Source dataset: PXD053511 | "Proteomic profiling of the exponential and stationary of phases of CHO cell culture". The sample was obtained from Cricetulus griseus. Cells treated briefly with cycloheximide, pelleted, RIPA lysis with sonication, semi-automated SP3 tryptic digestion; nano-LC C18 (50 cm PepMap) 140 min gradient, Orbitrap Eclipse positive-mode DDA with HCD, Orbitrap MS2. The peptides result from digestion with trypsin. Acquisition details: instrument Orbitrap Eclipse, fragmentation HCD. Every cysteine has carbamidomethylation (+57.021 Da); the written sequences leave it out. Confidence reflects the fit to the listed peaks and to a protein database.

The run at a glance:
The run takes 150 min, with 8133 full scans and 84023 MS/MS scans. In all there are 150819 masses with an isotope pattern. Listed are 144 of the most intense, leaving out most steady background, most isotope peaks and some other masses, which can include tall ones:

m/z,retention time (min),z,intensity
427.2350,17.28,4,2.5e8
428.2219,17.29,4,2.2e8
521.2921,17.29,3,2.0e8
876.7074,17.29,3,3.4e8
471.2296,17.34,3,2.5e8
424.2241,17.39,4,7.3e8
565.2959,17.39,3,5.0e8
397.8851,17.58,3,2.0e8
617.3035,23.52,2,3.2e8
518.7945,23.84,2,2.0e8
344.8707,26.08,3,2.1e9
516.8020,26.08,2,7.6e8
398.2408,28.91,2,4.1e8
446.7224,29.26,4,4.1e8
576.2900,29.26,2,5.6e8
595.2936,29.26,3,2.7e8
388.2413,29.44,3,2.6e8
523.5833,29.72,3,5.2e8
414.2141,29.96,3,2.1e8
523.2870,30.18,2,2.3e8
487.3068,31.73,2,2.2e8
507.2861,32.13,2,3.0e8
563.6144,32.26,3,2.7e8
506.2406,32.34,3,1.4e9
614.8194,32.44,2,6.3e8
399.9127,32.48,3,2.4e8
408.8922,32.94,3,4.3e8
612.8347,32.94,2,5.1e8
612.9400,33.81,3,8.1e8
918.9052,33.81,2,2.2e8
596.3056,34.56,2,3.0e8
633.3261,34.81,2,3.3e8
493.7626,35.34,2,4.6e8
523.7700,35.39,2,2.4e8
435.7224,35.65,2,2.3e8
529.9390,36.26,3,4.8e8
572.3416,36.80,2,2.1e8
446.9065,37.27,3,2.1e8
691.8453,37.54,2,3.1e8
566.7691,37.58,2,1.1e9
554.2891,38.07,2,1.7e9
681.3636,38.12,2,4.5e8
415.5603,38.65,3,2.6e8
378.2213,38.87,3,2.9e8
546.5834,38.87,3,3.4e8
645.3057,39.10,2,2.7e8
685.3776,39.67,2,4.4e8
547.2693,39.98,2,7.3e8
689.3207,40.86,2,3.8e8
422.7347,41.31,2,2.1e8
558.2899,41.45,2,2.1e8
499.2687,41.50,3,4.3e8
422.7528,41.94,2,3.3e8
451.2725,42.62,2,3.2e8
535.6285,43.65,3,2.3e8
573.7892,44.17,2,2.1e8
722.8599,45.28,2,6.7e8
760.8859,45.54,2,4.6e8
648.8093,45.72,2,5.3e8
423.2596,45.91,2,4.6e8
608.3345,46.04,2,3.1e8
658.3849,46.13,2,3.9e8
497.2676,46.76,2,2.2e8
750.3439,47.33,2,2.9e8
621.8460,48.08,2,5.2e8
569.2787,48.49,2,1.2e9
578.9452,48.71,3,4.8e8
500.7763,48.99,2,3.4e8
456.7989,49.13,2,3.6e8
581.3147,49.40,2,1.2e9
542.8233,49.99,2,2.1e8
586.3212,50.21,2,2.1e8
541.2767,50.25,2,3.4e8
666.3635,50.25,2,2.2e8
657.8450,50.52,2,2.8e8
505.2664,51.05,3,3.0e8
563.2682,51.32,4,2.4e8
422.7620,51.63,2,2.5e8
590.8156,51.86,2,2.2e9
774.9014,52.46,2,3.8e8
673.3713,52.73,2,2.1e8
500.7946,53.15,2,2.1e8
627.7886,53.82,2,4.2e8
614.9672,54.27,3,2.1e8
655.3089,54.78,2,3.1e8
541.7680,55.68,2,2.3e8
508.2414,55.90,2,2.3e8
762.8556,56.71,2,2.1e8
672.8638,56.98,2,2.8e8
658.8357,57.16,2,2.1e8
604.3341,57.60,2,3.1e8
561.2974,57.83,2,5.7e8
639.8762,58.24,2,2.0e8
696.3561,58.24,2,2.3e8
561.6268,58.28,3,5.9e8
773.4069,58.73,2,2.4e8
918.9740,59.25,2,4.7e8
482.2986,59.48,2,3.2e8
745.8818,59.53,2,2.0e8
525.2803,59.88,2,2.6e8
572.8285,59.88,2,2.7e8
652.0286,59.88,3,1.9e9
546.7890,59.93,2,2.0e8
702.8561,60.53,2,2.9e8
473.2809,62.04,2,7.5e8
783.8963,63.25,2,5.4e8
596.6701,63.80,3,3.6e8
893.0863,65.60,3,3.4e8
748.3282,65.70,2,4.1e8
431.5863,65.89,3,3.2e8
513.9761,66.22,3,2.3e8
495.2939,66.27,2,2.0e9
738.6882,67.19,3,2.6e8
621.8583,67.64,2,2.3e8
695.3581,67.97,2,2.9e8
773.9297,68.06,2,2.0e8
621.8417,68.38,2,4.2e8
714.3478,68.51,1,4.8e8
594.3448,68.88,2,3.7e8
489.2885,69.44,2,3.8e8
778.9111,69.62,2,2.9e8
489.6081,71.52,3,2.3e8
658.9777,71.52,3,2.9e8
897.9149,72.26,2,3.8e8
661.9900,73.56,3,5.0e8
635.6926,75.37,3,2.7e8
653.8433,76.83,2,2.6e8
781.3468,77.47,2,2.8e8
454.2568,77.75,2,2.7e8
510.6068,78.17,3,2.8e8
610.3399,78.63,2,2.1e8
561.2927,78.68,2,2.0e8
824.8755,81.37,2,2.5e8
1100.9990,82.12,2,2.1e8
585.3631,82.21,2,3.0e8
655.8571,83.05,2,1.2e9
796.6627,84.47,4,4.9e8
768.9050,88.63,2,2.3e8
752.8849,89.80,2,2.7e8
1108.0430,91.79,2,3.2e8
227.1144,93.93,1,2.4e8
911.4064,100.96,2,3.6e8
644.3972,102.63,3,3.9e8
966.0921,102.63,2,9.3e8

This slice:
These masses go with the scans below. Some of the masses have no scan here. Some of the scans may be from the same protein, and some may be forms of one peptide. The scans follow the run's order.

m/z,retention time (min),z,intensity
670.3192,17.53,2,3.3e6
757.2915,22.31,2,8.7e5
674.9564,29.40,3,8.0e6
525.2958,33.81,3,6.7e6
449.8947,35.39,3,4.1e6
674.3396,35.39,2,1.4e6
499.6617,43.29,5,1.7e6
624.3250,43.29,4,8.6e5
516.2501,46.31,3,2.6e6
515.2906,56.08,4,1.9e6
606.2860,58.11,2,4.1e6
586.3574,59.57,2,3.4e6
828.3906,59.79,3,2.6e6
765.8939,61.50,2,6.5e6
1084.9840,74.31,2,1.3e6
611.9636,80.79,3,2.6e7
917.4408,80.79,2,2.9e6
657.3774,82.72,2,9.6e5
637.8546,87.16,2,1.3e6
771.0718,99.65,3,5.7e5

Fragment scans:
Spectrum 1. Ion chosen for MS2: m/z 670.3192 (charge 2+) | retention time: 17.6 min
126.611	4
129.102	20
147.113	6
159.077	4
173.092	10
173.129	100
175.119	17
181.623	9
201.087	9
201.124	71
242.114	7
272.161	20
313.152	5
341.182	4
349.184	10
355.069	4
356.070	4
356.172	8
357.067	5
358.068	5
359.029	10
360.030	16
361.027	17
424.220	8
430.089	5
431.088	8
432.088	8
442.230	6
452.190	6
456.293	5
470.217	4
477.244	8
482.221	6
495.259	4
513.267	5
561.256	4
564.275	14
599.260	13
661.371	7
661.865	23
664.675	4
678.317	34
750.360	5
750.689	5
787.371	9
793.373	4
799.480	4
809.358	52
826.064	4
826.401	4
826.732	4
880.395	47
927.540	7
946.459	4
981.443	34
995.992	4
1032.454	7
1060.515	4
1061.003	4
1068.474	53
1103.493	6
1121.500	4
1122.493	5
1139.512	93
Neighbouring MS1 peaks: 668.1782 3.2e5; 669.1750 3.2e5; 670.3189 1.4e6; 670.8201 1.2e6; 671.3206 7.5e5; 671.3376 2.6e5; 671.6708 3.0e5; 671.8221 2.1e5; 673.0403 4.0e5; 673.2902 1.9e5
Top candidate: TVASTAMNSQSSR
Certainty: secure
Protein: Kinesin family member 4 (Kif4a, A0A8C2ME11)
Peak labels: internal AS = 159.08; internal TA = 173.09; a2+ = 173.13; y1+ = 175.12; b2+ = 201.12; b3+ = 272.16; b4-H2O+ = 341.18; y3+ = 349.18; b5-H2O+ = 442.23; y4+ = 477.24; y9-H2O++ = 482.22; b6-H2O+ = 513.27; y11-H2O++ = 561.26; y5+ = 564.28; y6+ = 678.32; y7+ = 809.36; y8+ = 880.40; y9+ = 981.44; y10+ = 1068.47; y11-H2O+ = 1121.50; y11-NH3+ = 1122.49; y11+ = 1139.51

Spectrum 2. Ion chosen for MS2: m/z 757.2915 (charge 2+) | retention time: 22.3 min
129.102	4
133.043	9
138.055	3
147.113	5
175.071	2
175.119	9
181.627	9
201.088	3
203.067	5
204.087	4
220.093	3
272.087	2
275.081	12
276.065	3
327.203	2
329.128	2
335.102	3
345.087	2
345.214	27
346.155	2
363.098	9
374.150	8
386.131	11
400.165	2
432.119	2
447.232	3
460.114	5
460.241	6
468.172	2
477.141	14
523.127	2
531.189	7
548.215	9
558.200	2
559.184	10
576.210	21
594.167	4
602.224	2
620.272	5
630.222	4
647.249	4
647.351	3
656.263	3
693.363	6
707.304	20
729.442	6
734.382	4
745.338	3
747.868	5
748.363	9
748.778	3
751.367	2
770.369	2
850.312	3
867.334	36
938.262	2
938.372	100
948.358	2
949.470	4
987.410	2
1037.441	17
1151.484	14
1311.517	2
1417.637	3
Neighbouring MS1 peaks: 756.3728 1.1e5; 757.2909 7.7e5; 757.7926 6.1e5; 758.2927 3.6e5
Top candidate: SDCNVACSCDPTK
Certainty: secure
Protein: Kinesin family member 4 (Kif4a, A0A8C2ME11)
Peak labels: y1-H2O+ = 129.10; Imm-C(cam) = 133.04; y1+ = 147.11; a2+ = 175.07; b2+ = 203.07; internal CN = 275.08; internal DC = 276.07; y3-H2O+ = 327.20; a3+ = 335.10; b3-H2O+ = 345.09; y3+ = 345.21; b3+ = 363.10; internal CNV = 374.15; b4-NH3+ = 460.11; y4+ = 460.24; b4+ = 477.14; internal CSCD = 523.13; a5+ = 548.22; b5-H2O+ = 558.20; b5-NH3+ = 559.18; b5+ = 576.21; y5+ = 620.27; b6-NH3+ = 630.22; b6+ = 647.25; y11++ = 656.26; y6+ = 707.30; precursor-NH3++ = 748.78; y7-NH3+ = 850.31; y7+ = 867.33; y8+ = 938.37; y9+ = 1037.44; y10+ = 1151.48; y11+ = 1311.52

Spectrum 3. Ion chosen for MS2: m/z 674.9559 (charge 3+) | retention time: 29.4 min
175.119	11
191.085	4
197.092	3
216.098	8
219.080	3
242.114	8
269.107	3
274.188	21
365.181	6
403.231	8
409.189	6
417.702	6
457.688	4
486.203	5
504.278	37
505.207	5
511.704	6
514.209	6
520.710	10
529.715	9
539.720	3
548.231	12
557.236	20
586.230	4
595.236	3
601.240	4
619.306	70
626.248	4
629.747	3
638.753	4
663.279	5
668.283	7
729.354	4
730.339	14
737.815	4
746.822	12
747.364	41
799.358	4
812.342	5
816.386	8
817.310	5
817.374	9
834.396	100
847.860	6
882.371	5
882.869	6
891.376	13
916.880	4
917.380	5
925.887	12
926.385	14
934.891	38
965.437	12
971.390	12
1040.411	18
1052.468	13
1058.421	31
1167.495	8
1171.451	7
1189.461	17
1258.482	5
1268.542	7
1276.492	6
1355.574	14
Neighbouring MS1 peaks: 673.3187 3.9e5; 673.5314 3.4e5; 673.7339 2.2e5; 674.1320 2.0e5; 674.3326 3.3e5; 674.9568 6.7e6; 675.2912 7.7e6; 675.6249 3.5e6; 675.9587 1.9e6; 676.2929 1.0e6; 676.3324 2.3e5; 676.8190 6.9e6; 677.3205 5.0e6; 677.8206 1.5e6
Top candidate: GPSSAMHSTDSMSQDTEVR
Certainty: secure
Protein: Tyrosine-protein phosphatase non-receptor type (Ptpn1, A0A9J7G7K2)
Peak labels: y1+ = 175.12; internal SM-CO = 191.09; internal SQ = 216.10; internal SM = 219.08; b3+ = 242.11; internal MH = 269.11; y2+ = 274.19; y6-H2O++ = 365.18; y3+ = 403.23; y7-NH3++ = 409.19; y7++ = 417.70; b10++ = 486.20; y4+ = 504.28; b11-H2O++ = 520.71; b11++ = 529.72; b12-H2O++ = 586.23; b12++ = 595.24; y5+ = 619.31; b13-H2O++ = 629.75; b13++ = 638.75; b7+ = 668.28; y6-H2O+ = 729.35; y6-NH3+ = 730.34; y13-H2O++ = 737.82; y13++ = 746.82; y6+ = 747.36; y14++ = 812.34; y7-H2O+ = 816.39; y7-NH3+ = 817.37; y7+ = 834.40; y15++ = 847.86; y16-H2O++ = 882.37; y16-NH3++ = 882.87; y16++ = 891.38; y17-H2O++ = 925.89; y17-NH3++ = 926.39; y17++ = 934.89; y8+ = 965.44; b10+ = 971.39; b11-H2O+ = 1040.41; y9+ = 1052.47; b11+ = 1058.42; y10+ = 1167.50; b12-H2O+ = 1171.45; b12+ = 1189.46; b13-H2O+ = 1258.48; y11+ = 1268.54; b13+ = 1276.49; y12+ = 1355.57

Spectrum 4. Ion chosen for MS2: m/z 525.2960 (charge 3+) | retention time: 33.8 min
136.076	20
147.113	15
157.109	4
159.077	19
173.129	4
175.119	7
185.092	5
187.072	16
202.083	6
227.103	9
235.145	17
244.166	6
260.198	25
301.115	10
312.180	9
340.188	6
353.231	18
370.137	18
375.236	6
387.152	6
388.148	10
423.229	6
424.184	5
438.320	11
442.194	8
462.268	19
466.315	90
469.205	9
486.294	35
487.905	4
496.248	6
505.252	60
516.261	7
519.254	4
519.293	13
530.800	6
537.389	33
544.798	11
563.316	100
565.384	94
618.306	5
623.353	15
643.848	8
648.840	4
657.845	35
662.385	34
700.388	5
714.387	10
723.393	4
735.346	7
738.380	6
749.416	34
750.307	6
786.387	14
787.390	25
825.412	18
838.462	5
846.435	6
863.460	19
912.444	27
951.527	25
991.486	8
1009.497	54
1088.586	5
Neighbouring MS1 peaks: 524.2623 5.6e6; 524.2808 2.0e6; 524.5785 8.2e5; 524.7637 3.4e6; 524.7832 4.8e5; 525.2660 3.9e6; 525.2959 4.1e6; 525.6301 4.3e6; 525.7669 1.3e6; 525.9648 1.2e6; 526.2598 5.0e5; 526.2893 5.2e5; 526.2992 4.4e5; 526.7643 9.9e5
Top candidate: RPVLVPSSDHPELK
Certainty: secure
Protein: Kinesin family member 4 (Kif4a, A0A8C2ME11)
Peak labels: y1+ = 147.11; internal PS = 185.09; internal PE = 227.10; y2+ = 260.20; y5++ = 312.18; internal PEL = 340.19; b3+ = 353.23; b7++ = 375.24; internal PSSD = 387.15; a4+ = 438.32; b4+ = 466.32; y4+ = 486.29; y9-H2O++ = 496.25; y9++ = 505.25; precursor-H2O+++ = 519.29; a5+ = 537.39; b10++ = 544.80; b5+ = 565.38; y5+ = 623.35; b12-H2O++ = 648.84; b12++ = 657.85; y13-H2O++ = 700.39; b13++ = 714.39; y6+ = 738.38; y7+ = 825.41; y8+ = 912.44; b9+ = 951.53; y9-H2O+ = 991.49; y9+ = 1009.50; b10+ = 1088.59
Probable second peptide in the scan: DANSVTSSLR [z=2] - y1+ = 175.12; b2+ = 187.07; b3+ = 301.12; b4+ = 388.15; y4+ = 462.27; y5+ = 563.32; y6+ = 662.39; y7+ = 749.42; y8+ = 863.46

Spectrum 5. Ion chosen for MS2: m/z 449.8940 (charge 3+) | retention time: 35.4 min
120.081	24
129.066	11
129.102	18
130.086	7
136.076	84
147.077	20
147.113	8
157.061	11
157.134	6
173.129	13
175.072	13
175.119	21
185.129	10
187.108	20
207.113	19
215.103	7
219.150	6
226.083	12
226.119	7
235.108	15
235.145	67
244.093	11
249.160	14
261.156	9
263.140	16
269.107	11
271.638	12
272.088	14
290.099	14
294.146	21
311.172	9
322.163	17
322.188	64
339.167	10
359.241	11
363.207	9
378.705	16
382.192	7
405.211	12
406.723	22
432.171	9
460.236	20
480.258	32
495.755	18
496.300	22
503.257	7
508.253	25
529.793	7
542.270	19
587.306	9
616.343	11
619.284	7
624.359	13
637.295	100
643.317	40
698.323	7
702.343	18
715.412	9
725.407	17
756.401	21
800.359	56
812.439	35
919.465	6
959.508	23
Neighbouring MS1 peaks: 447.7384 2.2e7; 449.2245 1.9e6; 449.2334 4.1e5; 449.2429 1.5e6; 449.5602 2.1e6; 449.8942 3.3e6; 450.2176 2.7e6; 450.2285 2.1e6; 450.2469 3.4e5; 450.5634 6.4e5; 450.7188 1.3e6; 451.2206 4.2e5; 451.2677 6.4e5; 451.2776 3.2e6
Top candidate: SSDVFSTQHALR
Certainty: secure
Protein: Kinesin family member 4 (Kif4a, A0A8C2ME11)
Peak labels: Imm-F = 120.08; a2+ = 147.08; b2-H2O+ = 157.06; b2+ = 175.07; y1+ = 175.12; b3-H2O+ = 272.09; b3+ = 290.10; internal HAL = 322.19; y3+ = 359.24; y6++ = 363.21; y7++ = 406.72; y8++ = 480.26; y4+ = 496.30; y9++ = 529.79; y10++ = 587.31; y5+ = 624.36; y6+ = 725.41; y7+ = 812.44; y8+ = 959.51
Probable second peptide in the scan: ENIAYLTHTER [z=3] - b2+ = 244.09; y3+ = 405.21; y4+ = 542.27; y5+ = 643.32; y6+ = 756.40; y7+ = 919.47

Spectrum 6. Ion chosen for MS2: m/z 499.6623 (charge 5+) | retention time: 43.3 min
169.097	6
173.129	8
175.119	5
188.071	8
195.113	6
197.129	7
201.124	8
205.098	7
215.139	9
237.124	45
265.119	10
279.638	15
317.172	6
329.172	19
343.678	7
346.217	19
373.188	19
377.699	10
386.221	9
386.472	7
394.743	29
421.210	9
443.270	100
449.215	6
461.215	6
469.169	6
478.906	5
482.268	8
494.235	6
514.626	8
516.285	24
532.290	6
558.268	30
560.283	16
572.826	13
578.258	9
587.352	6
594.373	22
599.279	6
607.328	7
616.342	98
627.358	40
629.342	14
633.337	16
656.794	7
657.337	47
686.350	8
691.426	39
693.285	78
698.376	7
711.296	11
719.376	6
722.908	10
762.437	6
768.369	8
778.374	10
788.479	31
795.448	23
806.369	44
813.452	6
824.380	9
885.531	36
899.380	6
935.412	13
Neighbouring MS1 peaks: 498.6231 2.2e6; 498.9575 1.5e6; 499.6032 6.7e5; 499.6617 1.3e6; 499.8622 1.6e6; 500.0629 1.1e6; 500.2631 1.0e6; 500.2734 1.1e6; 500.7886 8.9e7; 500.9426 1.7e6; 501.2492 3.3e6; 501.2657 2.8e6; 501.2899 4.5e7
Top candidate: ELSHEDLEPPPEHVPPPPRPPK
Certainty: probable
Protein: Tyrosine-protein phosphatase non-receptor type (Ptpn1, A0A9J7G7K2)
Peak labels: internal LS-CO = 173.13; internal PP = 195.11; internal VP = 197.13; internal LS = 201.12; a2+ = 215.14; y6++ = 346.22; y7++ = 394.74; internal EPPP = 421.21; y8++ = 443.27; b4-H2O+ = 449.22; internal PPEH = 461.22; internal SHED = 469.17; y14+++ = 514.63; internal PPPEH = 558.27; internal PPEHV = 560.28; b5-H2O+ = 578.26; y5+ = 594.37; internal PPPEHV = 657.34; y6+ = 691.43; b6-H2O+ = 693.29; b6+ = 711.30; y13++ = 722.91; y14-H2O++ = 762.44; y7+ = 788.48; b7-H2O+ = 806.37; b7+ = 824.38; y8+ = 885.53; b8-H2O+ = 935.41

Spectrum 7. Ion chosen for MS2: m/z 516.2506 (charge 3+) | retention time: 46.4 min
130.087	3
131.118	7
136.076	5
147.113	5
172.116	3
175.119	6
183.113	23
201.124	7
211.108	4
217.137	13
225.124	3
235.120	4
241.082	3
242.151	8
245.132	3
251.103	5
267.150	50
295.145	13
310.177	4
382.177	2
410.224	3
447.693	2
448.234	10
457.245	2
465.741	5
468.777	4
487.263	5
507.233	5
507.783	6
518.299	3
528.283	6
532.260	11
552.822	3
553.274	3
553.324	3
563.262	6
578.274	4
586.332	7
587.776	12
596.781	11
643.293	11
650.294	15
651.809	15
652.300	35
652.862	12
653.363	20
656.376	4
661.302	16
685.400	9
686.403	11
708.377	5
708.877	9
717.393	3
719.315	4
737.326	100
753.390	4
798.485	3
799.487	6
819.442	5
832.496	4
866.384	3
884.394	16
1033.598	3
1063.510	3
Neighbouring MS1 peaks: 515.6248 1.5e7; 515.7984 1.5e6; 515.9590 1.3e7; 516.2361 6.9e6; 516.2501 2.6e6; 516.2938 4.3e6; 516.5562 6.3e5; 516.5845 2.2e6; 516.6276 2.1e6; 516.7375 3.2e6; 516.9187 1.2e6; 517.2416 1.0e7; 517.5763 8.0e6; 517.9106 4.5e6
Top candidate: MLFEEQNHLTER
Certainty: probable
Protein: Kinesin family member 4 (Kif4a, A0A8C2ME11)
Peak labels: y1+ = 175.12; a2+ = 217.14; b2+ = 245.13; y4+ = 518.30; b9-NH3++ = 563.26; y9++ = 578.27; y10-NH3++ = 643.29; y10++ = 651.81
Probable second peptide in the scan: EVEEDEYKAFYK [z=3] - y1+ = 147.11; y2+ = 310.18; y3+ = 457.25; y4+ = 528.28; y5+ = 656.38; y6+ = 819.44; y8+ = 1063.51

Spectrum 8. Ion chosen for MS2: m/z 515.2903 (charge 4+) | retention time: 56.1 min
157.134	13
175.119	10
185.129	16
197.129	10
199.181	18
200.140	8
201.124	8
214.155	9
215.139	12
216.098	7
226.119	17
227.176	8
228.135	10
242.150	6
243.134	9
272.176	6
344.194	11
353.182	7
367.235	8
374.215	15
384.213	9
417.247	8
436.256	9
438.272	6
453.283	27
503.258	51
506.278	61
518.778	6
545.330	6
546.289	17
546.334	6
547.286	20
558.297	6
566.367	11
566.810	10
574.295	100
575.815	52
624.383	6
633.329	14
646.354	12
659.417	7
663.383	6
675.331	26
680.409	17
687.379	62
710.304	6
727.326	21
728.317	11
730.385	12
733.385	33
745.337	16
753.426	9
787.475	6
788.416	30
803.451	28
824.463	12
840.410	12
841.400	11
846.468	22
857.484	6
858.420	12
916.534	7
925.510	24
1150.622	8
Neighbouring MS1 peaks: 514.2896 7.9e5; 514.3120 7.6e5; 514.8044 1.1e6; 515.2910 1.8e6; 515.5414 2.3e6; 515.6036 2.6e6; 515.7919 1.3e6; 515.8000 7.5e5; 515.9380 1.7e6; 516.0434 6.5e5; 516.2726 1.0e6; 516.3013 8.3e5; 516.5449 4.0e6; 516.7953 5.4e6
Top candidate: NKPIINIDPQTAELNHLK
Certainty: secure
Protein: Kinesin family member 4 (Kif4a, A0A8C2ME11)
Peak labels: b2-NH3+ = 226.12; y10+++ = 384.21; b4-NH3+ = 436.26; internal PIIN = 438.27; b4+ = 453.28; y9-NH3++ = 518.78; b5+ = 566.37; y10-H2O++ = 566.81; y10++ = 575.82; y5+ = 624.38; y11++ = 633.33; b6-NH3+ = 663.38; b6+ = 680.41; y6+ = 753.43; y7+ = 824.46; y8+ = 925.51; y10+ = 1150.62
Probable second peptide in the scan: NTIEETGILAEQAR [z=3] - y1+ = 175.12; b2+ = 216.10; y3+ = 374.22; y4+ = 503.26; y5+ = 574.30; y6+ = 687.38; b7+ = 745.34; y8+ = 857.48; b8+ = 858.42

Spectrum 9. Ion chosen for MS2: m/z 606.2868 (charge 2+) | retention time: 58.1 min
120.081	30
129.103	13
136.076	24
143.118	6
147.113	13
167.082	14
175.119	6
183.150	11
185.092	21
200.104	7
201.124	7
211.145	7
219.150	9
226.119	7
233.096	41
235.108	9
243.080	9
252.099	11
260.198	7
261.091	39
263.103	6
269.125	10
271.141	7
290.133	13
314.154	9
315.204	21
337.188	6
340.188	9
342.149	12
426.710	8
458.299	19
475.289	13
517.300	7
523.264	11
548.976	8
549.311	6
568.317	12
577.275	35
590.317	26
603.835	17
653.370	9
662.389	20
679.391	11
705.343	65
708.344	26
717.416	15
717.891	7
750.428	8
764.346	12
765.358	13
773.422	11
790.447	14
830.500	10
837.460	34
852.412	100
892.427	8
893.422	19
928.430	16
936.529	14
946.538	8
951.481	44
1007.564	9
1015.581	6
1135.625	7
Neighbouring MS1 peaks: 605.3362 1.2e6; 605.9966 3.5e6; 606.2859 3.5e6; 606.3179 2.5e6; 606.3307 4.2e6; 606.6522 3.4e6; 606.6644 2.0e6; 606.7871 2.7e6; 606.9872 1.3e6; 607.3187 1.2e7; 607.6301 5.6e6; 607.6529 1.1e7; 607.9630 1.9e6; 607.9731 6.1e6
Top candidate: EMVFDDTNLK
Certainty: secure
Protein: Tyrosine-protein phosphatase non-receptor type (Ptpn1, A0A9J7G7K2)
Peak labels: Imm-F = 120.08; y1-H2O+ = 129.10; y1+ = 147.11; a2+ = 233.10; b2-H2O+ = 243.08; y2+ = 260.20; b2+ = 261.09; b3-H2O+ = 342.15; y7++ = 426.71; y4+ = 475.29; y5+ = 590.32; y6+ = 705.34; y7+ = 852.41; y8+ = 951.48
Probable second peptide in the scan: HQSLGGQYGVQGFPTIK [z=3] - y4+ = 458.30; b5+ = 523.26; y6+ = 662.39; b7+ = 708.34; y7+ = 790.45; b9+ = 928.43; y9+ = 946.54

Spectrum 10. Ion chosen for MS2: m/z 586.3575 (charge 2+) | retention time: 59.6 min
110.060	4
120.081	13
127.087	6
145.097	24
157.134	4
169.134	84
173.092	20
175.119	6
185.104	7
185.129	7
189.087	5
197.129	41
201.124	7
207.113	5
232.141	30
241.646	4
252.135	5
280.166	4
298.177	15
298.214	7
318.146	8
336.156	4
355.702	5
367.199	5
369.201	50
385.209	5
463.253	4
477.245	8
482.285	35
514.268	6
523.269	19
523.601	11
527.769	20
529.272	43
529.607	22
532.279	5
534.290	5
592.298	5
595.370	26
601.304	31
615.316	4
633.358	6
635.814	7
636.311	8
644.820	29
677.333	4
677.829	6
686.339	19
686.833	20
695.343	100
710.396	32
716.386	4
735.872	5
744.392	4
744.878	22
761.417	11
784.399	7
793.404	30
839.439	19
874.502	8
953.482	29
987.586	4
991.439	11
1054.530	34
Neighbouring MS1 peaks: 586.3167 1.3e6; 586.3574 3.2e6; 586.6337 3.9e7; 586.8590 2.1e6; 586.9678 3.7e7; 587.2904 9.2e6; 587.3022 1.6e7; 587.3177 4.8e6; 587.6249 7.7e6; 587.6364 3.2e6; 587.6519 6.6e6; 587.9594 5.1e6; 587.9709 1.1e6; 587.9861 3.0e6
Top candidate: LALLQVASTQK
Certainty: probable
Protein: Kinesin family member 4 (Kif4a, A0A8C2ME11)
Peak labels: a2+ = 157.13; b2+ = 185.13; b3+ = 298.21; y4+ = 463.25; y5+ = 534.29; y6+ = 633.36; y7-NH3+ = 744.39; y7+ = 761.42; y8+ = 874.50; y9+ = 987.59
Probable second peptide in the scan: ATPVTSFTNEDLLHGR [z=3] - b2+ = 173.09; y1+ = 175.12; y2+ = 232.14; y3+ = 369.20; y4+ = 482.29; y5+ = 595.37; y6+ = 710.40; y7+ = 839.44; y8+ = 953.48; y9+ = 1054.53

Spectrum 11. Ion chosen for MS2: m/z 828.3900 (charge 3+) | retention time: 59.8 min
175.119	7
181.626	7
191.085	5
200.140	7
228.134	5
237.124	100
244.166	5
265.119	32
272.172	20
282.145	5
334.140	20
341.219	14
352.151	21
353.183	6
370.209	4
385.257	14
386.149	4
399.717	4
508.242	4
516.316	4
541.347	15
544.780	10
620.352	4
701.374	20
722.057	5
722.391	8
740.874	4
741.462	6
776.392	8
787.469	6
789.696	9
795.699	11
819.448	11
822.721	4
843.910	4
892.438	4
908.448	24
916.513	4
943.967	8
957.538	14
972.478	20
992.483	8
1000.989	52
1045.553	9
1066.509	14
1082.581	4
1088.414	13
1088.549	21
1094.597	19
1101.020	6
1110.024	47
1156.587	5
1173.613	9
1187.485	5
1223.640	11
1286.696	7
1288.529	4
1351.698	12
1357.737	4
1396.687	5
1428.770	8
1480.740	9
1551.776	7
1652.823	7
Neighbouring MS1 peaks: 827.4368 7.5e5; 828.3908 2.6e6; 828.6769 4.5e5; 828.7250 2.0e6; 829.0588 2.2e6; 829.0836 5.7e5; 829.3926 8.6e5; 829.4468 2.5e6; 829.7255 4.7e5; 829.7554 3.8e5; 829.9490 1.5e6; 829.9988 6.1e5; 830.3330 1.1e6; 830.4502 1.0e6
Top candidate: TYSMGGAYTAEQEHESSIGVIPR
Certainty: secure
Protein: Kinesin family member 4 (Kif4a, A0A8C2ME11)
Peak labels: y1+ = 175.12; a2+ = 237.12; b2+ = 265.12; y2+ = 272.17; b3-H2O+ = 334.14; b3+ = 352.15; y3+ = 385.26; y5+ = 541.35; y13++ = 740.87; y7+ = 741.46; y14++ = 776.39; precursor-NH3+++ = 822.72; y16++ = 908.45; y17++ = 943.97; y9+ = 957.54; y18++ = 972.48; y19-NH3++ = 992.48; y19++ = 1000.99; y20++ = 1066.51; y10+ = 1094.60; y21-H2O++ = 1101.02; y21++ = 1110.02; y11+ = 1223.64; y12+ = 1351.70; y13+ = 1480.74; y14+ = 1551.78; y15+ = 1652.82

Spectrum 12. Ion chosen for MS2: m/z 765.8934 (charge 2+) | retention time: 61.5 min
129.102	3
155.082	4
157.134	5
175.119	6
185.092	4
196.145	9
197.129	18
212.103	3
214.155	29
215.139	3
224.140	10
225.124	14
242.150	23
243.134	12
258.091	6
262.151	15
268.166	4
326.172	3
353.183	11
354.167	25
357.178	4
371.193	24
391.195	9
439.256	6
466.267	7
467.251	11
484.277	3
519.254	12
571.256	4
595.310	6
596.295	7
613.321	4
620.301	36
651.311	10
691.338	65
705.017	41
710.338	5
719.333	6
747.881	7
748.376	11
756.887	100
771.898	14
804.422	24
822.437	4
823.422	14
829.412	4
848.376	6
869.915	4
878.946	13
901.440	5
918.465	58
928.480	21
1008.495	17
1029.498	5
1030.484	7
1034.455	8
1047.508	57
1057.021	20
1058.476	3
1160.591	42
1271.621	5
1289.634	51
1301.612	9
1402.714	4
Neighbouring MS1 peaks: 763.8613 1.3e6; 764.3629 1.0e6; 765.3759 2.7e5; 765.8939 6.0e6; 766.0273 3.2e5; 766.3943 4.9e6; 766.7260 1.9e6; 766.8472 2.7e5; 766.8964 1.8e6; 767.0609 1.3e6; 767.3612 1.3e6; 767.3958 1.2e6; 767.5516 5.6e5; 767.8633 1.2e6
Top candidate: QLELENLATQESR
Certainty: secure
Protein: Tyrosine-protein phosphatase non-receptor type (Ptpn1, A0A9J7G7K2)
Peak labels: y1+ = 175.12; a2+ = 214.16; internal LE-CO = 215.14; b2-H2O+ = 224.14; b2-NH3+ = 225.12; b2+ = 242.15; internal LE = 243.13; y2+ = 262.15; b3-H2O+ = 353.18; b3-NH3+ = 354.17; internal LEN = 357.18; b3+ = 371.19; y3+ = 391.20; b4-H2O+ = 466.27; b4-NH3+ = 467.25; b4+ = 484.28; y4+ = 519.25; b5-H2O+ = 595.31; b5-NH3+ = 596.30; b5+ = 613.32; y5+ = 620.30; y6+ = 691.34; b6-NH3+ = 710.34; precursor-H2O++ = 756.89; y7+ = 804.42; b7-H2O+ = 822.44; b7-NH3+ = 823.42; y8-NH3+ = 901.44; y8+ = 918.47; y9-H2O+ = 1029.50; y9-NH3+ = 1030.48; y9+ = 1047.51; y10+ = 1160.59; y11-H2O+ = 1271.62; y11+ = 1289.63; y12+ = 1402.71

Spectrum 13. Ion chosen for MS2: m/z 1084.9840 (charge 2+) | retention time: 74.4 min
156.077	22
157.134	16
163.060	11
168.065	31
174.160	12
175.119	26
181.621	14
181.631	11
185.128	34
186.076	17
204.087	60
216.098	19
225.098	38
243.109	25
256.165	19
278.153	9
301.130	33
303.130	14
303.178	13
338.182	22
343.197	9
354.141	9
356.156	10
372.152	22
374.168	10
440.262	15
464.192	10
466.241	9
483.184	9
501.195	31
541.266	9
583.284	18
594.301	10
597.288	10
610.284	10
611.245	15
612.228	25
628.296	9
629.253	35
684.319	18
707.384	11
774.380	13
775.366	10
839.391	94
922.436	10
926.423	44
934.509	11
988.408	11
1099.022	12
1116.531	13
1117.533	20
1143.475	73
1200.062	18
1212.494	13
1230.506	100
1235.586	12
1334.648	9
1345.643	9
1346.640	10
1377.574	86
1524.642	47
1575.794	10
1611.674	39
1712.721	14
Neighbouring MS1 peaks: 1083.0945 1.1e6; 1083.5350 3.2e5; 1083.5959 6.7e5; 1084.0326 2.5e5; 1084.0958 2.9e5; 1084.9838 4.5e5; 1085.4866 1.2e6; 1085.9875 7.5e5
Top candidate: ALASNTSFFSGCSPIQEESH
Certainty: secure
Protein: Kinesin family member 4 (Kif4a, A0A8C2ME11)
Peak labels: y1+ = 156.08; a2+ = 157.13; b2+ = 185.13; internal NT = 216.10; y2-H2O+ = 225.10; y2+ = 243.11; b3+ = 256.17; internal SNT = 303.13; b4+ = 343.20; y3-H2O+ = 354.14; y3+ = 372.15; internal ASNT = 374.17; y4-H2O+ = 483.18; y4+ = 501.20; b6-NH3+ = 541.27; internal PIQEE = 597.29; y5-H2O+ = 611.25; y5-NH3+ = 612.23; b7-NH3+ = 628.30; y5+ = 629.25; internal PIQEES = 684.32; b8-H2O+ = 774.38; b8-NH3+ = 775.37; y7+ = 839.39; b9-NH3+ = 922.44; y8+ = 926.42; y10+ = 1143.48; y11-H2O+ = 1212.49; y11+ = 1230.51; y12+ = 1377.57; y13+ = 1524.64; y14+ = 1611.67; y15+ = 1712.72

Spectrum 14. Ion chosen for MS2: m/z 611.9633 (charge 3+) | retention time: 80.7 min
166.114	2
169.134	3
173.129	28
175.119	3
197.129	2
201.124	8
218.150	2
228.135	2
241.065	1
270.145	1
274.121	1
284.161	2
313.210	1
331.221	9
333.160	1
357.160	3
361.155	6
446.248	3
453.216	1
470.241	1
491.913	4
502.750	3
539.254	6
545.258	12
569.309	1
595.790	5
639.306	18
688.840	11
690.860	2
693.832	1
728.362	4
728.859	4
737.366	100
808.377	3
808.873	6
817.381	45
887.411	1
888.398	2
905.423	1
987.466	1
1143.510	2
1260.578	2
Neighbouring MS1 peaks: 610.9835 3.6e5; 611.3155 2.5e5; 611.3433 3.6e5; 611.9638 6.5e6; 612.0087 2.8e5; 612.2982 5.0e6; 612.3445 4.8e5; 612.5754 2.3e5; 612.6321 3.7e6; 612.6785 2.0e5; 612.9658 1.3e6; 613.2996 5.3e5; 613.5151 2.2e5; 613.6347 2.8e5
Top candidate: SLCPVSWVSAWDDRR
Certainty: secure
Protein: Cytochrome c oxidase subunit (A0A8C2QIW9)
Peak labels: y2++ = 166.11; internal PV-CO = 169.13; a2+ = 173.13; y1+ = 175.12; internal PV = 197.13; b2+ = 201.12; internal LC = 274.12; internal PVS = 284.16; y2-H2O+ = 313.21; y2+ = 331.22; a3+ = 333.16; internal CPV = 357.16; b3+ = 361.16; y3+ = 446.25; y7++ = 453.22; internal LCPV = 470.24; y12+++ = 491.91; y8++ = 502.75; y13+++ = 545.26; internal PVSWV = 569.31; y9++ = 595.79; y10++ = 639.31; y11++ = 688.84; y12-H2O++ = 728.36; y12-NH3++ = 728.86; y12++ = 737.37; y13-H2O++ = 808.38; y13-NH3++ = 808.87; y13++ = 817.38; y7-H2O+ = 887.41; y7-NH3+ = 888.40; y7+ = 905.42; y8-NH3+ = 987.47; y10-NH3+ = 1260.58

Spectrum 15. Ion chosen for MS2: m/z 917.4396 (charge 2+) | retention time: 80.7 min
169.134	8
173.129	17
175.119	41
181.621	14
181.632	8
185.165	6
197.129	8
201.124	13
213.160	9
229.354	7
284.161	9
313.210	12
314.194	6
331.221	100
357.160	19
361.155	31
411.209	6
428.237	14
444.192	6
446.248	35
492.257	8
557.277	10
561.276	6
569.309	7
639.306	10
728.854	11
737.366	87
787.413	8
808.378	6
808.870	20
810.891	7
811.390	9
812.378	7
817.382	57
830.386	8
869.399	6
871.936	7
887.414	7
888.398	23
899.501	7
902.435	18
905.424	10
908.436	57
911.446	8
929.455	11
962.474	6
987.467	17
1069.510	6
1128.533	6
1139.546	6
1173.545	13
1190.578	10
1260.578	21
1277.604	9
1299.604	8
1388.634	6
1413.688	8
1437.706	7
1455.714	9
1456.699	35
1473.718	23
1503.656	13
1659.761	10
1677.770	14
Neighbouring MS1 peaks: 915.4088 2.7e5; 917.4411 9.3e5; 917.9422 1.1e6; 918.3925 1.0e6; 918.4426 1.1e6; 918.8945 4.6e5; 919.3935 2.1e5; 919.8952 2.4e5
The same neutral mass as scan 14, in a different charge state and at about the same time. Shared peaks include that scan's b3+, y1+, y2+, y3+, y7+, y10++, y12++ and y13++.
Top candidate: SLCPVSWVSAWDDRR
Certainty: secure
Protein: Cytochrome c oxidase subunit (A0A8C2QIW9)
Peak labels: internal PV-CO = 169.13; a2+ = 173.13; y1+ = 175.12; internal PV = 197.13; b2+ = 201.12; internal PVS = 284.16; y2-H2O+ = 313.21; y2-NH3+ = 314.19; y2+ = 331.22; internal CPV = 357.16; b3+ = 361.16; y3-H2O+ = 428.24; internal CPVS = 444.19; y3+ = 446.25; b5+ = 557.28; y4+ = 561.28; internal PVSWV = 569.31; y10++ = 639.31; y12-NH3++ = 728.85; y12++ = 737.37; y13-H2O++ = 808.38; y13-NH3++ = 808.87; b7-H2O+ = 812.38; y13++ = 817.38; b7+ = 830.39; y7-H2O+ = 887.41; y7-NH3+ = 888.40; y7+ = 905.42; precursor-H2O++ = 908.44; b8-H2O+ = 911.45; b8+ = 929.46; y8-NH3+ = 987.47; b10-H2O+ = 1069.51; y9-NH3+ = 1173.55; y9+ = 1190.58; y10-NH3+ = 1260.58; y10+ = 1277.60; b12+ = 1388.63; y12-H2O+ = 1455.71; y12-NH3+ = 1456.70; y12+ = 1473.72; b13+ = 1503.66; b14+ = 1659.76

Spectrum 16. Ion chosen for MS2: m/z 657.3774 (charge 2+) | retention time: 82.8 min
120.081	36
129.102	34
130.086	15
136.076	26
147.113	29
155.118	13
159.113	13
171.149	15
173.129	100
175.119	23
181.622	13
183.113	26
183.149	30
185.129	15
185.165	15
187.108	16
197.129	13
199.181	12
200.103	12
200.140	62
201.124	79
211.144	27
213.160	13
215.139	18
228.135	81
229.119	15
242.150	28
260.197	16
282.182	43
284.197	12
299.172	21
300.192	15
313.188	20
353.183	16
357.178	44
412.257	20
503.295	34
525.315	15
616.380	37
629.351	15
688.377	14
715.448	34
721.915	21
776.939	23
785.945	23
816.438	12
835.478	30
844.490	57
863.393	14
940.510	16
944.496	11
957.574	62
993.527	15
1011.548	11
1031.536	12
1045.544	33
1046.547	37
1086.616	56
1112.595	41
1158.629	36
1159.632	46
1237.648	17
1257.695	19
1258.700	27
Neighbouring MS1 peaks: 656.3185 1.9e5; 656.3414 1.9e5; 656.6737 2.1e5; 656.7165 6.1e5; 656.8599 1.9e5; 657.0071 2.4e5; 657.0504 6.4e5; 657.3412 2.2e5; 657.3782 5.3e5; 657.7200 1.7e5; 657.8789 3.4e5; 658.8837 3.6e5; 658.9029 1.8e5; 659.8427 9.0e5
Top candidate: NLELEVLSLQR
Certainty: secure
Protein: Kinesin family member 4 (Kif4a, A0A8C2ME11)
Peak labels: y1+ = 175.12; a2+ = 200.14; b2+ = 228.14; internal VLS-H2O = 282.18; internal VLS = 300.19; b3+ = 357.18; y4+ = 503.30; y5+ = 616.38; y6+ = 715.45; y7+ = 844.49; y8+ = 957.57; y9+ = 1086.62

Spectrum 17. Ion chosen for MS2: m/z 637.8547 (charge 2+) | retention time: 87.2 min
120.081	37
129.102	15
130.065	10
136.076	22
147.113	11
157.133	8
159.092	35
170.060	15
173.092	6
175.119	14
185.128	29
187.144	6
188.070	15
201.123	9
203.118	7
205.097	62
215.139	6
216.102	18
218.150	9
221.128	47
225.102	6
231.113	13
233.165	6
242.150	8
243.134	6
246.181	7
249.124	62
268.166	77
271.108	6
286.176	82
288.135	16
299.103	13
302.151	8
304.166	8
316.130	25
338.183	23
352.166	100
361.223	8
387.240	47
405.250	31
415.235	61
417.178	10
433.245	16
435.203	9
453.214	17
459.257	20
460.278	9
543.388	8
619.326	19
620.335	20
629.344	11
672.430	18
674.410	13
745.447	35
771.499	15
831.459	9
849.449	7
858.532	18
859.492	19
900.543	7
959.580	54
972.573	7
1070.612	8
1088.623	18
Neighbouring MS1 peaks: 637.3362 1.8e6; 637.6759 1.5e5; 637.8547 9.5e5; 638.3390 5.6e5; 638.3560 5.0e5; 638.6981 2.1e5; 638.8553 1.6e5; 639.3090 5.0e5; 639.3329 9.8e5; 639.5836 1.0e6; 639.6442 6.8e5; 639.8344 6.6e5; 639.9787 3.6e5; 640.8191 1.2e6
Top candidate: WETIATILEAK
Certainty: secure
Protein: Kinesin family member 4 (Kif4a, A0A8C2ME11)
Peak labels: y1-H2O+ = 129.10; y1+ = 147.11; Imm-W = 159.09; y2-NH3+ = 201.12; y2+ = 218.15; internal TIA-H2O = 268.17; internal TIA = 286.18; a2+ = 288.14; b2+ = 316.13; b3+ = 417.18; y4+ = 460.28; precursor-NH3++ = 629.34; y6+ = 674.41; y7+ = 745.45; y8+ = 858.53; y9+ = 959.58; y10-H2O+ = 1070.61; y10+ = 1088.62

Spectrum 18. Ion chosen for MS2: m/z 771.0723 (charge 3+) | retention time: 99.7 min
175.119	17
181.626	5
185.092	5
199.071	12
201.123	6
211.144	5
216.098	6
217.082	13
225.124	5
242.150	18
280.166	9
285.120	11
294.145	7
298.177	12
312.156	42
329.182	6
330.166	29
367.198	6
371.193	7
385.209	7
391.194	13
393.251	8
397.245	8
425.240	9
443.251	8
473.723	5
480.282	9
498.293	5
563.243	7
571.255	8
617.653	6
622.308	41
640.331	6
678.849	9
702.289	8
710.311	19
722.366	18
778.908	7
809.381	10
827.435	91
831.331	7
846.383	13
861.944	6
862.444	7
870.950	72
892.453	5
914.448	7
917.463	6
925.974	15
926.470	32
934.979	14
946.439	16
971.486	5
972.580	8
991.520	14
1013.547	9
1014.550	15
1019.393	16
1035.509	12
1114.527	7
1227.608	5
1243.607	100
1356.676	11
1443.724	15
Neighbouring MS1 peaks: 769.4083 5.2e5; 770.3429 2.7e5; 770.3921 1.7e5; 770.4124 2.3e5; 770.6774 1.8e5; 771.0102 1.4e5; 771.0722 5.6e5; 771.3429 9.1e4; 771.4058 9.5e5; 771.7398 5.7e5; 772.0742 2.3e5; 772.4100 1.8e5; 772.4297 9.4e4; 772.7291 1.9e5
Top candidate: ESILQSPLSLPSLHVFGDTDR
Certainty: secure
Protein: 2-(3-amino-3-carboxypropyl)histidine synthase subunit 1 (I79_014912, G3HVC7)
Peak labels: y1+ = 175.12; internal SP = 185.09; b2-H2O+ = 199.07; internal SI = 201.12; internal PL = 211.14; internal QS = 216.10; b2+ = 217.08; internal LQ = 242.15; internal SPL-H2O = 280.17; internal SPL = 298.18; b3-H2O+ = 312.16; internal LQS = 329.18; b3+ = 330.17; internal SPLS = 385.21; y3+ = 391.19; b4-H2O+ = 425.24; b4+ = 443.25; y8++ = 473.72; y5+ = 563.24; y11++ = 622.31; b6-H2O+ = 640.33; y12++ = 678.85; y6+ = 710.31; y13++ = 722.37; y14++ = 778.91; y7+ = 809.38; y15++ = 827.44; y16-H2O++ = 861.94; y16-NH3++ = 862.44; y16++ = 870.95; y17-H2O++ = 925.97; y17-NH3++ = 926.47; y17++ = 934.98; y8+ = 946.44; y18++ = 991.52; y11+ = 1243.61; y13+ = 1443.72

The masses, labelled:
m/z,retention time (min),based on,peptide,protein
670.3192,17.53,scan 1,TVASTAMNSQSSR,Kif4a
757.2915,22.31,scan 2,SDCNVACSCDPTK,Kif4a
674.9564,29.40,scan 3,GPSSAMHSTDSMSQDTEVR,Ptpn1
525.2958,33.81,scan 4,RPVLVPSSDHPELK,Kif4a
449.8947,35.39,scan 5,SSDVFSTQHALR,Kif4a
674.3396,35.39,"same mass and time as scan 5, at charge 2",SSDVFSTQHALR,Kif4a
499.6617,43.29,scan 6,ELSHEDLEPPPEHVPPPPRPPK,Ptpn1
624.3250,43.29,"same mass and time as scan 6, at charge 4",ELSHEDLEPPPEHVPPPPRPPK,Ptpn1
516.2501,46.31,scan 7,MLFEEQNHLTER,Kif4a
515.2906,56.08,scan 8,NKPIINIDPQTAELNHLK,Kif4a
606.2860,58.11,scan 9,EMVFDDTNLK,Ptpn1
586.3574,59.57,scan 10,LALLQVASTQK,Kif4a
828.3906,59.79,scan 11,TYSMGGAYTAEQEHESSIGVIPR,Kif4a
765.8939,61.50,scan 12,QLELENLATQESR,Ptpn1
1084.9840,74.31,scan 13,ALASNTSFFSGCSPIQEESH,Kif4a
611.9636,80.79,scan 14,SLCPVSWVSAWDDRR,Cytochrome c oxidase subunit (A0A8C2QIW9)
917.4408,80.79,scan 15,SLCPVSWVSAWDDRR,Cytochrome c oxidase subunit (A0A8C2QIW9)
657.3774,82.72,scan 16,NLELEVLSLQR,Kif4a
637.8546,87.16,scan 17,WETIATILEAK,Kif4a
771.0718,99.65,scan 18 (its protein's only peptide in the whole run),ESILQSPLSLPSLHVFGDTDR,2-(3-amino-3-carboxypropyl)histidine synthase subunit 1 (G3HVC7) (rests on one peptide)

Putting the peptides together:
- Scans 1, 2, 4, 5, 7, 8, 10, 11, 13, 16 and 17: 11 peptides of Kinesin family member 4 (Kif4a, A0A8C2ME11). These scans cover residues 95-117, 200-212, 339-356, 511-522, 567-577, 858-868, 905-916, 998-1008, 1107-1119, 1182-1195 and 1212-1231 of its 1231 residues.
- Scans 3, 6, 9 and 12: 4 peptides of Tyrosine-protein phosphatase non-receptor type (Ptpn1, A0A9J7G7K2). These scans cover residues 132-141, 157-169, 293-314 and 352-370 of its 439 residues.